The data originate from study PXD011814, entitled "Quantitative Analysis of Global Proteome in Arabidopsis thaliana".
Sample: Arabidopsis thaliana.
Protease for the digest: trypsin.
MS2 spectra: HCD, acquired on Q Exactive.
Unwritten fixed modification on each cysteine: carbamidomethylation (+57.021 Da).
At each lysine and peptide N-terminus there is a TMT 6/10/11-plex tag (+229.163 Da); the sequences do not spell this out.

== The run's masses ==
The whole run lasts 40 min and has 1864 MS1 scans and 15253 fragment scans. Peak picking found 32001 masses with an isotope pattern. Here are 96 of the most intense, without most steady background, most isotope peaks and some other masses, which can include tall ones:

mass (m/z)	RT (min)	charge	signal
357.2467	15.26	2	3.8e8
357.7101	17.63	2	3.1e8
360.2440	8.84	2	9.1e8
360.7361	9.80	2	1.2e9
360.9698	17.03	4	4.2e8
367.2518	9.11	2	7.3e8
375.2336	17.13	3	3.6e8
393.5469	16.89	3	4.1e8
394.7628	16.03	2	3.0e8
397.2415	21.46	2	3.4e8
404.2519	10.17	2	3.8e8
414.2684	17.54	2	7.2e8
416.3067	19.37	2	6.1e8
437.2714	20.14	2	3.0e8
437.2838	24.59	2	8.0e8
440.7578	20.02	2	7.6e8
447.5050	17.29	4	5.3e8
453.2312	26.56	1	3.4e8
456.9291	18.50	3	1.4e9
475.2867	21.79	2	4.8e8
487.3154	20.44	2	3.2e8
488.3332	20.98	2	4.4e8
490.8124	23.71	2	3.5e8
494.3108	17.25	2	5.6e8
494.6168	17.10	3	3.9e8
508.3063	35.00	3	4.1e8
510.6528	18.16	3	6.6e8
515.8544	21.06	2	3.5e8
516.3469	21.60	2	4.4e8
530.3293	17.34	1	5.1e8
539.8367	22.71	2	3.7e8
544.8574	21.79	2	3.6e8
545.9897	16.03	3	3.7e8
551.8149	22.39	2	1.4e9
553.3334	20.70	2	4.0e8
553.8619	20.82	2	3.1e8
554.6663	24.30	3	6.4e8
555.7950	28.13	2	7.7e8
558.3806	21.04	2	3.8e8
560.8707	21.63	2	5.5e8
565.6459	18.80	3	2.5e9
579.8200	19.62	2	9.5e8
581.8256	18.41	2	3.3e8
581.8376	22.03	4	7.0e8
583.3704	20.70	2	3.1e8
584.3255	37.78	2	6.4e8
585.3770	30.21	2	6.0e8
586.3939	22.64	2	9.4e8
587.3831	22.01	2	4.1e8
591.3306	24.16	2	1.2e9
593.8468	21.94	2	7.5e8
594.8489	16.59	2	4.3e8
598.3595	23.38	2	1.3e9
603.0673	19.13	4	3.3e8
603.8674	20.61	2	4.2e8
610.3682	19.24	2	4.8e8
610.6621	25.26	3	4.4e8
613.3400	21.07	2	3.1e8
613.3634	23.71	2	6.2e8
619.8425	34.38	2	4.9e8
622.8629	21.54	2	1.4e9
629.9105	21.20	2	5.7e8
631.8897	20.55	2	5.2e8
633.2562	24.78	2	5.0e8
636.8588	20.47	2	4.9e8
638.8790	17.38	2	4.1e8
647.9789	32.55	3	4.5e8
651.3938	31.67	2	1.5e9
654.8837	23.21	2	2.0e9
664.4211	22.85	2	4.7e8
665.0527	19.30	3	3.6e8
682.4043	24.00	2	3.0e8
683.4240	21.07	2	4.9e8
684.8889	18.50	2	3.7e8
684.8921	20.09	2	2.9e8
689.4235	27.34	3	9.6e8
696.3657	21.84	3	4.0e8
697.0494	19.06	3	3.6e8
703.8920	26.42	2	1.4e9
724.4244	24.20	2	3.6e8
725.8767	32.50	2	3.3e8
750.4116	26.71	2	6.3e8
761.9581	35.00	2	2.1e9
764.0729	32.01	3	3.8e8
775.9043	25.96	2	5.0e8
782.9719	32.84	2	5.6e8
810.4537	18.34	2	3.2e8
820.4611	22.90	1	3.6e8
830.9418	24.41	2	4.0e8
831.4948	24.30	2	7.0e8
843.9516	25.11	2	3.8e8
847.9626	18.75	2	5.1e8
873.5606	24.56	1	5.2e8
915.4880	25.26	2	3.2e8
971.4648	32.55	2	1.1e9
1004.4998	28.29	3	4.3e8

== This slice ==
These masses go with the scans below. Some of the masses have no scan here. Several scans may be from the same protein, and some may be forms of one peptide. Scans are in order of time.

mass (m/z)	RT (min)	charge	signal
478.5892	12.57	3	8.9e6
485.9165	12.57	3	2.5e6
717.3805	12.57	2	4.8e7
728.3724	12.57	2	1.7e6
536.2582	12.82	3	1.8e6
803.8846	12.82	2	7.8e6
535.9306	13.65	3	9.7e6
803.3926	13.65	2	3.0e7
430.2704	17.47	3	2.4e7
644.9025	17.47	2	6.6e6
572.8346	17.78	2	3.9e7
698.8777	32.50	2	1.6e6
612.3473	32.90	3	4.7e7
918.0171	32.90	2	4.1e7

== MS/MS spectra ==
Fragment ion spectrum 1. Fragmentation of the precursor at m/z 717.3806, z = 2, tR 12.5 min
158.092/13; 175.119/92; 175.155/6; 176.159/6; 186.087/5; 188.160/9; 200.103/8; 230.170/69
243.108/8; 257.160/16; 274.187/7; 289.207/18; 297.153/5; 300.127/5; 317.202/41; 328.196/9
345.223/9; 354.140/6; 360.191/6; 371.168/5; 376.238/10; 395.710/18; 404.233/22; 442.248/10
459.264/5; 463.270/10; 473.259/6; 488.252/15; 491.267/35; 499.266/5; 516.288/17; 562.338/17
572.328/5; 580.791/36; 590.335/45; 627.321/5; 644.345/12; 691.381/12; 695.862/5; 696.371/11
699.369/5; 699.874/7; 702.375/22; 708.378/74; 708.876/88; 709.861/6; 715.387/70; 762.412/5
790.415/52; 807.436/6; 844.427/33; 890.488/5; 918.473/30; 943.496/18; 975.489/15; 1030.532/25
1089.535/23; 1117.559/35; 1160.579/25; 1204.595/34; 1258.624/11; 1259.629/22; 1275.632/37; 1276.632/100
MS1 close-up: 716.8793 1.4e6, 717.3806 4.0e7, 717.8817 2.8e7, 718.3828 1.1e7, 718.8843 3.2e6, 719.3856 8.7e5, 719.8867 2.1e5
Labelled peaks:
mz,ion
175.119,y1 +R
274.187,y2 +V
345.223,y3 +A
459.264,y4 +N
516.288,y5 +G
644.345,y6 +Q
715.387,y7 +A
844.427,y8 +E
943.496,y9 +V
1030.532,y10 +S
1117.559,y11 +S
317.202,b1 +S
404.233,b2 +S
491.267,b3 +S
590.335,b4 +V
790.415,b6 +EA
918.473,b7 +Q
975.489,b8 +G
1089.535,b9 +N
1160.579,b10 +A
1259.629,b11 +V
158.092,y1-NH3
257.160,y2-NH3
328.196,y3-NH3
499.266,y5-NH3
627.321,y6-NH3
473.259,b3-H2O
572.328,b4-H2O
289.207,a1
376.238,a2
463.270,a3
562.338,a4
708.378,parent-H2O++
708.876,parent-NH3++
186.087,internal-QG
200.103,internal-AQ
243.108,internal-GNA
371.168,internal-AQGN
230.170,intact tag
ID: SSSVEAQGNAVR (high)
From: Glycine--tRNA ligase, mitochondrial 1 (At1g29880, O23627)

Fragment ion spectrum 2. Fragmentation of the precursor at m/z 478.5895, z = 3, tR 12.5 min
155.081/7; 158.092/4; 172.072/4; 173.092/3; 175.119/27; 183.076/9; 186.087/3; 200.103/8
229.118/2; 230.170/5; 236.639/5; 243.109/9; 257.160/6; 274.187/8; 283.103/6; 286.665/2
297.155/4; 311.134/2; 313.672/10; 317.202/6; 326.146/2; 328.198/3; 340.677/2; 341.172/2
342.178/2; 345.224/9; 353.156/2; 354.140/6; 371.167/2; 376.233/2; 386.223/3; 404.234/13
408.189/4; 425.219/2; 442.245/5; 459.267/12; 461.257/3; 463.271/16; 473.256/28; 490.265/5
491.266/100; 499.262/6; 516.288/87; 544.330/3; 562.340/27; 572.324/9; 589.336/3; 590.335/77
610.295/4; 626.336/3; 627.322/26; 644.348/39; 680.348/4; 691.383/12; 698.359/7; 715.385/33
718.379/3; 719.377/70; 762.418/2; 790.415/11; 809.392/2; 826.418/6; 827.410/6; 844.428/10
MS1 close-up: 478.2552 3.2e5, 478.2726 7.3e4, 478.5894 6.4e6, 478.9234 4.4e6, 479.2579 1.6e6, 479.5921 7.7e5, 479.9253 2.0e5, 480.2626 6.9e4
The same neutral mass as scan 1, at another charge and at about the same time. Recurring here: scan 1's y1, y2, y3, y4, y5, y6, y7 and y8.
Labelled peaks:
mz,ion
175.119,y1 +R
274.187,y2 +V
345.224,y3 +A
459.267,y4 +N
516.288,y5 +G
644.348,y6 +Q
715.385,y7 +A
844.428,y8 +E
317.202,b1 +S
404.234,b2 +S
491.266,b3 +S
590.335,b4 +V
719.377,b5 +E
790.415,b6 +A
158.092,y1-NH3
257.160,y2-NH3
328.198,y3-NH3
442.245,y4-NH3
499.262,y5-NH3
627.322,y6-NH3
698.359,y7-NH3
826.418,y8-H2O
386.223,b2-H2O
473.256,b3-H2O
572.324,b4-H2O
463.271,a3
562.340,a4
691.383,a5
762.418,a6
172.072,internal-GN
186.087,internal-QG
200.103,internal-AQ
229.118,internal-VE
243.109,internal-GNA
342.178,internal-GNAV
371.167,internal-AQGN
230.170,intact tag
ID: SSSVEAQGNAVR (high)
From: Glycine--tRNA ligase, mitochondrial 1 (At1g29880, O23627)

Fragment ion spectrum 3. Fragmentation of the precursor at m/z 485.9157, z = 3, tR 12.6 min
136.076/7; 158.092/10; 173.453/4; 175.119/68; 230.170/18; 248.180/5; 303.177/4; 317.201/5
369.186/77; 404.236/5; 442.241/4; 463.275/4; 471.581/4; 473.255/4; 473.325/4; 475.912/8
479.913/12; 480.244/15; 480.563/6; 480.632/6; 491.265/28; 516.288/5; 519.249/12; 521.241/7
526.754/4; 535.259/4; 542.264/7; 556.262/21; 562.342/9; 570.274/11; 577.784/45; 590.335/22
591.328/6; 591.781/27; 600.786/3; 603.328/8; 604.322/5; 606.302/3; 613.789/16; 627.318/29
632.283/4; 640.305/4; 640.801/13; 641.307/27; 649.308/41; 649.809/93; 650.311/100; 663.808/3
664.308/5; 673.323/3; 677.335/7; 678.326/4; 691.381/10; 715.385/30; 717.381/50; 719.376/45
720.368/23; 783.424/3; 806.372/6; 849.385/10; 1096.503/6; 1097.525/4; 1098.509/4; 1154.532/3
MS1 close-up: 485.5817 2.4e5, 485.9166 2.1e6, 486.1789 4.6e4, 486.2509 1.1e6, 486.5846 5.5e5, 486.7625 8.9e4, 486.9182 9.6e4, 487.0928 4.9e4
Compared with scan 2, the neutral mass is about 21.98 Da heavier. The peaks in common include scan 2's b1, b2, b3, b4, y1, y5 and y7.
Labelled peaks:
mz,ion
175.119,y1 +R
516.288,y5
715.385,y7 +AQ
526.754,y10++ +SVE(+21.98)
570.274,y11++ +S
317.201,b1 +S
404.236,b2 +S
491.265,b3 +S
590.335,b4 +V
158.092,y1-NH3
442.241,y4-NH3
627.318,y6-NH3
849.385,y8-NH3
473.255,b3-H2O
463.275,a3
562.342,a4
479.913,parent-H2O+++
480.244,parent-NH3+++
230.170,intact tag
ID: SSSVEAQGNAVR + a sodium ion in place of a proton (+21.982 Da) (site open) (fairly high)
From: Glycine--tRNA ligase, mitochondrial 1 (At1g29880, O23627)

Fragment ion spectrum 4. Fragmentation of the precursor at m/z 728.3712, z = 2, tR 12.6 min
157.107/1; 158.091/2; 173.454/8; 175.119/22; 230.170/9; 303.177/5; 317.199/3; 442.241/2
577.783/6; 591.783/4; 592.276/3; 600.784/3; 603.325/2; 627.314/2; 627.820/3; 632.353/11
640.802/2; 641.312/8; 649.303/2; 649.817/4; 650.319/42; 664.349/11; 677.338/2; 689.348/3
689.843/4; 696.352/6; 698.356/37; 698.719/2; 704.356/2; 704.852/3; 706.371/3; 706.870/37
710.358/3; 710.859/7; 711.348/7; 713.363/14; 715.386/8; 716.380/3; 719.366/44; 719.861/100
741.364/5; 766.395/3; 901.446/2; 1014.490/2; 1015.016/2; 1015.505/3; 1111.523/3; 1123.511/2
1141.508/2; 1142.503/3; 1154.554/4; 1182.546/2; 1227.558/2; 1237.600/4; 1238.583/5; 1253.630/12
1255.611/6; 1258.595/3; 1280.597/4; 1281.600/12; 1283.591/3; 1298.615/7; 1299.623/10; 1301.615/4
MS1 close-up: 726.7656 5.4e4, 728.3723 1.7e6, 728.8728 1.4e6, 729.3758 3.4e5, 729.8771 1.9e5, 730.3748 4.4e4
Labelled peaks:
mz,ion
175.119,y1 +R
715.386,y7
317.199,b1 +S
741.364,b5
1111.523,b9
1182.546,b10 +A
1281.600,b11 +V
157.107,y1-H2O
158.091,y1-NH3
442.241,y4-NH3
627.314,y6-NH3
698.356,y7-NH3
713.363,a5
1154.554,a10
1253.630,a11
719.366,parent-H2O++
719.861,parent-NH3++
230.170,intact tag
ID: SSSVEAQGNAVR plus a sodium ion in place of a proton (+21.982 Da), site not determined (very low)
From: Glycine--tRNA ligase, mitochondrial 1 (At1g29880, O23627), if the peptide is right

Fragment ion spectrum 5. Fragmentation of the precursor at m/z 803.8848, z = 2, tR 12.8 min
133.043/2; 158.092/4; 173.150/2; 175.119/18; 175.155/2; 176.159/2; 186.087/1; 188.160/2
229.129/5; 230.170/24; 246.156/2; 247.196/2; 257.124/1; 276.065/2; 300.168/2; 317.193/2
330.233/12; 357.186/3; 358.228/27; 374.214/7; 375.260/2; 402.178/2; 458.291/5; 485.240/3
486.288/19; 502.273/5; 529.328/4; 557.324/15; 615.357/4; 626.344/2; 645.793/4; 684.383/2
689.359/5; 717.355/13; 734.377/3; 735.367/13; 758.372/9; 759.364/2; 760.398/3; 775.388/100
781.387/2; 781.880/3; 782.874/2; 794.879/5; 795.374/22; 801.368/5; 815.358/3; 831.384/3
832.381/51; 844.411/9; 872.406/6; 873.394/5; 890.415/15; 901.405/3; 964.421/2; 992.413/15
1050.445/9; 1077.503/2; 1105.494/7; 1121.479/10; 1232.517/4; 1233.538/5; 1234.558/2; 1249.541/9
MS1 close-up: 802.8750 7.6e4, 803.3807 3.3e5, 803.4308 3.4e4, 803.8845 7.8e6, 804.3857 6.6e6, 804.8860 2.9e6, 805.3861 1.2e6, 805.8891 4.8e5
Labelled peaks:
mz,ion
175.119,y1 +R
246.156,y2 +A
317.193,y3 +A
374.214,y4 +G
502.273,y5 +Q
615.357,y6 +I
775.388,y7 +C
890.415,y8 +N(+0.98)
1050.445,y9 +C
1121.479,y10 +A
1249.541,y11 +Q
358.228,b1 +Q
486.288,b2 +Q
557.324,b3 +A
717.355,b4 +C
832.381,b5 +N(+0.98)
992.413,b6 +C
1105.494,b7 +I
158.092,y1-NH3
229.129,y2-NH3
300.168,y3-NH3
357.186,y4-NH3
873.394,y8-NH3
1232.517,y11-NH3
815.358,b5-NH3
330.233,a1
458.291,a2
529.328,a3
689.359,a4
964.421,a6
1077.503,a7
794.879,parent-H2O++
795.374,parent-NH3++
186.087,internal-QG
257.124,internal-QGA
276.065,internal-CN(+0.98)
402.178,internal-CIQ
133.043,immonium C(cam)
230.170,intact tag
ID: QQACN(+0.98)CIQGAAR (high)
From: Non-specific lipid-transfer protein 1 (LTP1, Q42589)

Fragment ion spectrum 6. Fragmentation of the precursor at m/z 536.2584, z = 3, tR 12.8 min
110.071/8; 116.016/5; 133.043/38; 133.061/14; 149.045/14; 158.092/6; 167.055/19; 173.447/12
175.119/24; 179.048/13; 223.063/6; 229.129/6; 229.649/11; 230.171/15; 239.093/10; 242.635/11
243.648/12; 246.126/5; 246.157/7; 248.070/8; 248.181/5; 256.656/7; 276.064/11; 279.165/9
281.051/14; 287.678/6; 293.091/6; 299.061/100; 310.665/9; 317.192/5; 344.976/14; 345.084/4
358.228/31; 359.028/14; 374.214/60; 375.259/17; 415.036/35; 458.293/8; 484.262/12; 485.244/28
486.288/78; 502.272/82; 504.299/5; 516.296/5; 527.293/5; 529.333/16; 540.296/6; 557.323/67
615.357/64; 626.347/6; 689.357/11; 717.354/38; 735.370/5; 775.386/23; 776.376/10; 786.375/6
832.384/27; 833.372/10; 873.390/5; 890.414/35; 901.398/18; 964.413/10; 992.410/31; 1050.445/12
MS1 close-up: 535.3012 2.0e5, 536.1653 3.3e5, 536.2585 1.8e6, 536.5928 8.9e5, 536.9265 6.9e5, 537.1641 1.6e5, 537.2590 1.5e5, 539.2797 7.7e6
Same neutral mass as scan 5, in a different charge state and at about the same time. Recurring here: scan 5's y2, y3, y4, y5, y6, y7, y8 and y9.
Labelled peaks:
mz,ion
175.119,y1 +R
246.157,y2 +A
317.192,y3 +A
374.214,y4 +G
502.272,y5 +Q
615.357,y6 +I
775.386,y7 +C
890.414,y8 +N(+0.98)
1050.445,y9 +C
358.228,b1 +Q
486.288,b2 +Q
557.323,b3 +A
717.354,b4 +C
832.384,b5 +N(+0.98)
992.410,b6 +C
158.092,y1-NH3
229.129,y2-NH3
485.244,y5-NH3
873.390,y8-NH3
540.296,b3-NH3
458.293,a2
529.333,a3
689.357,a4
964.413,a6
248.070,internal-CN(+0.98)-CO
276.064,internal-CN(+0.98)
133.043,immonium C(cam)
230.171,intact tag
ID: QQACN(+0.98)CIQGAAR (high)
From: Non-specific lipid-transfer protein 1 (LTP1, Q42589)

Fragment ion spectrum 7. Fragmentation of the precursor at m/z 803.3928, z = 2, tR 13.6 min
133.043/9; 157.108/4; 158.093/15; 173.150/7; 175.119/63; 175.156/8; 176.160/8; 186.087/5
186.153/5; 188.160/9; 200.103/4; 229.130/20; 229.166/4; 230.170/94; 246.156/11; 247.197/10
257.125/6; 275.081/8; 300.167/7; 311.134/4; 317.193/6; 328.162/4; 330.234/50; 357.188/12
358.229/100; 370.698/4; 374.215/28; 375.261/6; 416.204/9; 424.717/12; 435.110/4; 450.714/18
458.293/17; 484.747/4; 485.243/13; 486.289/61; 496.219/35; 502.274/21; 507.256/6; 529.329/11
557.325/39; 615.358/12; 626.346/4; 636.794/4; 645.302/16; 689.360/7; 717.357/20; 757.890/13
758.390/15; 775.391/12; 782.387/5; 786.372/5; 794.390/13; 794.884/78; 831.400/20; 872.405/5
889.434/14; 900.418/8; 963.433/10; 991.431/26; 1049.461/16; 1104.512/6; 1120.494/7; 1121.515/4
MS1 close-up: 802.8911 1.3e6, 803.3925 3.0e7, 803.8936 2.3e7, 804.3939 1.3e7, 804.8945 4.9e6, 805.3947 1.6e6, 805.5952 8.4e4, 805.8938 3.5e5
Compared with scan 6, this peptide measures about 0.98 Da lighter. The peaks in common include that scan's b4, y1, y2, y3, y4, y5, y6 and y7. Moved by the same mass: scan 6's b5 to 831.400, b6 to 991.431, y8 to 889.434, y9 to 1049.461.
Labelled peaks:
mz,ion
175.119,y1 +R
246.156,y2 +A
317.193,y3 +A
374.215,y4 +G
502.274,y5 +Q
615.358,y6 +I
775.391,y7 +C
889.434,y8 +N
1049.461,y9 +C
1120.494,y10 +A
358.229,b1 +Q
486.289,b2 +Q
557.325,b3 +A
717.357,b4 +C
831.400,b5 +N
991.431,b6 +C
1104.512,b7 +I
157.108,y1-H2O
158.093,y1-NH3
229.130,y2-NH3
300.167,y3-NH3
357.188,y4-NH3
485.243,y5-NH3
872.405,y8-NH3
330.234,a1
458.293,a2
529.329,a3
689.360,a4
963.433,a6
794.390,parent-H2O++
794.884,parent-NH3++
186.087,internal-QG
200.103,internal-QA
257.125,internal-QGA
275.081,internal-CN
328.162,internal-QGAA
435.110,internal-CNC
133.043,immonium C(cam)
230.170,intact tag
ID: QQACNCIQGAAR (high)
From: Non-specific lipid-transfer protein 1 (LTP1, Q42589)

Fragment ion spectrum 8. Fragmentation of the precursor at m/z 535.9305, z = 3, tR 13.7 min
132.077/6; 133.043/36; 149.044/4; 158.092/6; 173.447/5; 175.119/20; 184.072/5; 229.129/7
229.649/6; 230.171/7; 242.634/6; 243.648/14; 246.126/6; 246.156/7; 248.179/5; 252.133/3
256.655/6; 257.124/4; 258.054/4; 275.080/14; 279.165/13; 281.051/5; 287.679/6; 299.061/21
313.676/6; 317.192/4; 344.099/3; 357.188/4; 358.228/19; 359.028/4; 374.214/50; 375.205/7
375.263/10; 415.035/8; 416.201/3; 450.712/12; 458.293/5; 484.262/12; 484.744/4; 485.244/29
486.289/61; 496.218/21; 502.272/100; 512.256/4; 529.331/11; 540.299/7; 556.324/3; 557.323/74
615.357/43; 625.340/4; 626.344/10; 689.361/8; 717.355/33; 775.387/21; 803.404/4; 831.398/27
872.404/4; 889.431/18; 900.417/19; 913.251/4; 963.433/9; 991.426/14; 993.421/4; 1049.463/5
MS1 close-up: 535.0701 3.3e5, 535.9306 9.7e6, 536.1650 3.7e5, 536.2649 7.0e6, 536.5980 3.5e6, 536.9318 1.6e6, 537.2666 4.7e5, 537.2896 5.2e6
Same neutral mass as scan 7, in a different charge state and at about the same time. Recurring here: that scan's y2, y3, y4, y5, y6, y7, y8 and y9.
Labelled peaks:
mz,ion
175.119,y1 +R
246.156,y2 +A
317.192,y3 +A
374.214,y4 +G
502.272,y5 +Q
615.357,y6 +I
775.387,y7 +C
889.431,y8 +N
1049.463,y9 +C
358.228,b1 +Q
486.289,b2 +Q
557.323,b3 +A
717.355,b4 +C
831.398,b5 +N
991.426,b6 +C
158.092,y1-NH3
229.129,y2-NH3
357.188,y4-NH3
485.244,y5-NH3
872.404,y8-NH3
540.299,b3-NH3
458.293,a2
529.331,a3
689.361,a4
803.404,a5
963.433,a6
257.124,internal-QGA
275.080,internal-CN
133.043,immonium C(cam)
230.171,intact tag
ID: QQACNCIQGAAR (high)
From: Non-specific lipid-transfer protein 1 (LTP1, Q42589)

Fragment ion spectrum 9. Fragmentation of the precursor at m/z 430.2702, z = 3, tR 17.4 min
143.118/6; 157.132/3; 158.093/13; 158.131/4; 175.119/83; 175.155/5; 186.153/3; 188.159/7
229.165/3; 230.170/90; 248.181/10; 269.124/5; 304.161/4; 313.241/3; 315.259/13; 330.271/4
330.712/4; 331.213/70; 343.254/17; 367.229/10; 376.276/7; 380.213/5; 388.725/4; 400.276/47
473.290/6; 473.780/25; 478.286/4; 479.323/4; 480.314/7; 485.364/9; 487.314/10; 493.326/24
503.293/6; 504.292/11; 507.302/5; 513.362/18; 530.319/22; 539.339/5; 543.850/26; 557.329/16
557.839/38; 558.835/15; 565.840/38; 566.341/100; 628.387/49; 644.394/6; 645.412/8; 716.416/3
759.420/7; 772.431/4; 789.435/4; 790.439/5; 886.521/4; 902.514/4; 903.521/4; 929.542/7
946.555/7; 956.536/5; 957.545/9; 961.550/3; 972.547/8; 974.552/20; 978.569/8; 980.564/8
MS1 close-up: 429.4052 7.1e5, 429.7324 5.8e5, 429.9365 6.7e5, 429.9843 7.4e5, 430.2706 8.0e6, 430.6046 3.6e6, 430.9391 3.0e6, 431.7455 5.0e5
Labelled peaks:
mz,ion
175.119,y1 +R
304.161,y2 +E
331.213,y3++ +K
388.725,y4++ +D
946.555,y6 +GI
473.780,y6++
343.254,b1 +L
400.276,b2 +G
513.362,b3 +I
628.387,b4 +D
493.326,b5++ +K
158.093,y1-NH3
644.394,y3-NH3
759.420,y4-NH3
380.213,y4-NH3++
315.259,a1
485.364,a3
473.290,internal-DK
230.170,intact tag
ID: LGIDKER (high)
From: Glycine--tRNA ligase, mitochondrial 1 (At1g29880, O23627) (or a close relative)

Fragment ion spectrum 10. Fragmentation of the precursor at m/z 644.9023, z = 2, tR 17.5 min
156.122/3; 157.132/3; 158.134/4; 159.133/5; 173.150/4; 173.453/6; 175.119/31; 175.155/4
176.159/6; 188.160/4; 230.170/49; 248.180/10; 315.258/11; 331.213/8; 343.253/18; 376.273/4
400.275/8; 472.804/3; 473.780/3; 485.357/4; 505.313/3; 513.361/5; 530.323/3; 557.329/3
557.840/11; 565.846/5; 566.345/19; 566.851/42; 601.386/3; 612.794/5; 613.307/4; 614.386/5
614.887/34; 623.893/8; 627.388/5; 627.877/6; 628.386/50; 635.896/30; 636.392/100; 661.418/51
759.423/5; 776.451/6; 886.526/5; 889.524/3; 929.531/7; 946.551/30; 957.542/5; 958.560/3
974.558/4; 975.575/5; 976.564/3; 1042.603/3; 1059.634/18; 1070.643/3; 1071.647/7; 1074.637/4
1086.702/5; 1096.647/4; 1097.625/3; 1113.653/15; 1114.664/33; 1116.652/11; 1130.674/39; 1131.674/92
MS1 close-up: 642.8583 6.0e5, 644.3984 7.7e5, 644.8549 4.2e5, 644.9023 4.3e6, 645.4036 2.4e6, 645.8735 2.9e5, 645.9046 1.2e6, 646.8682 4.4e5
The same neutral mass as scan 9, in a different charge state and at about the same time. The peaks in common include scan 9's b1, b2, b3, b4, y1, y6 and y6++.
Labelled peaks:
mz,ion
175.119,y1 +R
661.418,y3 +KE
776.451,y4 +D
889.524,y5 +I
946.551,y6 +G
473.780,y6++
343.253,b1 +L
400.275,b2 +G
513.361,b3 +I
628.386,b4 +D
557.840,b6++ +KE
759.423,y4-NH3
929.531,y6-NH3
315.258,a1
635.896,parent-H2O++
636.392,parent-NH3++
230.170,intact tag
ID: LGIDKER (fairly high)
From: Glycine--tRNA ligase, mitochondrial 1 (At1g29880, O23627) (or a close relative)

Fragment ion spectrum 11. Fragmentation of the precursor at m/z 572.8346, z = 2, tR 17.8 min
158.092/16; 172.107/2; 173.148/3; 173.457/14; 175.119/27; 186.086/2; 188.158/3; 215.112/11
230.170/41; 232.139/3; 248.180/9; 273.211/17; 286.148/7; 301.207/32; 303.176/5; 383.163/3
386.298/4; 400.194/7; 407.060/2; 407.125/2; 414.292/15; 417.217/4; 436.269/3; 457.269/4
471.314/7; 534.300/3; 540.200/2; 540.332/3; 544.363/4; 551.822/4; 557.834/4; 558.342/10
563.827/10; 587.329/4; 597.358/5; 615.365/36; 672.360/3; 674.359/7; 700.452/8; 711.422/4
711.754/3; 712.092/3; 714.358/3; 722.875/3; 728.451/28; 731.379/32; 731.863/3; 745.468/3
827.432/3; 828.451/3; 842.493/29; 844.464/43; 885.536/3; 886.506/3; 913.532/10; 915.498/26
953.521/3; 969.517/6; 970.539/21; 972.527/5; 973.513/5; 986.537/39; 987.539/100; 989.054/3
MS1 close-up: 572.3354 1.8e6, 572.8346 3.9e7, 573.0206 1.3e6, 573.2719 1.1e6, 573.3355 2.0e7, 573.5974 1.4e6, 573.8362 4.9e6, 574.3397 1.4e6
Labelled peaks:
mz,ion
175.119,y1 +R
232.139,y2 +G
303.176,y3 +A
417.217,y4 +N
587.329,y6 +GL
674.359,y7 +S
731.379,y8 +G
844.464,y9 +L
301.207,b1 +A
414.292,b2 +L
471.314,b3 +G
558.342,b4 +S
615.365,b5 +G
728.451,b6 +L
842.493,b7 +N
913.532,b8 +A
970.539,b9 +G
158.092,y1-NH3
215.112,y2-NH3
286.148,y3-NH3
400.194,y4-NH3
714.358,y8-NH3
827.432,y9-NH3
540.332,b4-H2O
597.358,b5-H2O
953.521,b9-NH3
273.211,a1
386.298,a2
700.452,a6
885.536,a8
563.827,parent-H2O++
186.086,internal-NA
230.170,intact tag
ID: ALGSGLNAGR (high)
From: Non-specific lipid-transfer protein 1 (LTP1, Q42589)

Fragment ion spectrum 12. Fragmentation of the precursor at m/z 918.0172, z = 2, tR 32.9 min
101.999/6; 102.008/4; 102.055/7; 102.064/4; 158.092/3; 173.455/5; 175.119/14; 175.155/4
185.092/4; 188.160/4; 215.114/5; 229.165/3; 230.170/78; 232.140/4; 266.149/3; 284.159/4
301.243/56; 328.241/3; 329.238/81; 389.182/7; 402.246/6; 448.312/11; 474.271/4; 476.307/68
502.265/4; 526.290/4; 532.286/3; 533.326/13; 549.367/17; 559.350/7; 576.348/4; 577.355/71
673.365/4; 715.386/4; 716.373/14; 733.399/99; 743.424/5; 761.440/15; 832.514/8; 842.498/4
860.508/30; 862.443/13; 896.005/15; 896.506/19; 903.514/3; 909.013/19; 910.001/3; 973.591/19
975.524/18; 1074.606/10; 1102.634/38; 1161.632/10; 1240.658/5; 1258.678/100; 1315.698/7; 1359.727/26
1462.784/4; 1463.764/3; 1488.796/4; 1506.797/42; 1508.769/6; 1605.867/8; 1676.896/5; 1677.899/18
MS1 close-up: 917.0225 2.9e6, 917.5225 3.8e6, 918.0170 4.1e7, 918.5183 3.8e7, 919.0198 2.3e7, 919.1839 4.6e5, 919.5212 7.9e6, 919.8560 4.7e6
Labelled peaks:
mz,ion
175.119,y1 +R
232.140,y2 +G
402.246,y4 +GI
733.399,y7 +PSF
862.443,y8 +E
975.524,y9 +I
1161.632,y11 +SV
1258.678,y12 +P
1359.727,y13 +T
1506.797,y14 +F
329.238,b1 +V
476.307,b2 +F
577.355,b3 +T
761.440,b5 +PS
860.508,b6 +V
973.591,b7 +I
1102.634,b8 +E
158.092,y1-NH3
215.114,y2-NH3
532.286,y5-NH3
715.386,y7-H2O
716.373,y7-NH3
1240.658,y12-H2O
1488.796,y14-H2O
559.350,b3-H2O
743.424,b5-H2O
842.498,b6-H2O
301.243,a1
448.312,a2
832.514,a6
909.013,parent-H2O++
185.092,internal-PS
266.149,internal-PSV-H2O
284.159,internal-PSV
389.182,internal-PSFG
502.265,internal-PSFGI
526.290,internal-PSVIE
102.055,immonium E
230.170,intact tag
ID: VFTPSVIEPSFGIGR (high)
From: Glycine--tRNA ligase, mitochondrial 1 (At1g29880, O23627)

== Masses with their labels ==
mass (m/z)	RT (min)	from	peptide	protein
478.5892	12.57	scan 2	SSSVEAQGNAVR	At1g29880
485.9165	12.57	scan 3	SSSVEAQGNAVR and a sodium ion in place of a proton (+21.982 Da), position not fixed by the fragments	At1g29880
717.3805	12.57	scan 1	SSSVEAQGNAVR	At1g29880
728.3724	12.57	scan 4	SSSVEAQGNAVR and a sodium ion in place of a proton (+21.982 Da), position not fixed by the fragments (only a guess)	At1g29880, if the peptide is right
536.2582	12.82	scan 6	QQACN(+0.98)CIQGAAR	LTP1
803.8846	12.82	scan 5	QQACN(+0.98)CIQGAAR	LTP1
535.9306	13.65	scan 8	QQACNCIQGAAR	LTP1
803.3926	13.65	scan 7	QQACNCIQGAAR	LTP1
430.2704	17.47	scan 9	LGIDKER	At1g29880 (or a close relative)
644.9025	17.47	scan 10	LGIDKER	At1g29880 (or a close relative)
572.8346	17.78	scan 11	ALGSGLNAGR	LTP1
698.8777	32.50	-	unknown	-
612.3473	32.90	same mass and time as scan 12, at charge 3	VFTPSVIEPSFGIGR	At1g29880
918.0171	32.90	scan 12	VFTPSVIEPSFGIGR	At1g29880

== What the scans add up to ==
- Scans 1, 2, 3, 9, 10 and 12: 3 peptides of Glycine--tRNA ligase, mitochondrial 1 (At1g29880, O23627). These scans cover residues 55-66, 417-423 and 568-582 of its 729 residues. 1 of the peptides could also come from a close relative. Scan 4 may belong here too.
- Scans 5, 6, 7, 8 and 11: 2 peptides of Non-specific lipid-transfer protein 1 (LTP1, Q42589). These scans cover residues 71-92 of its 118 residues.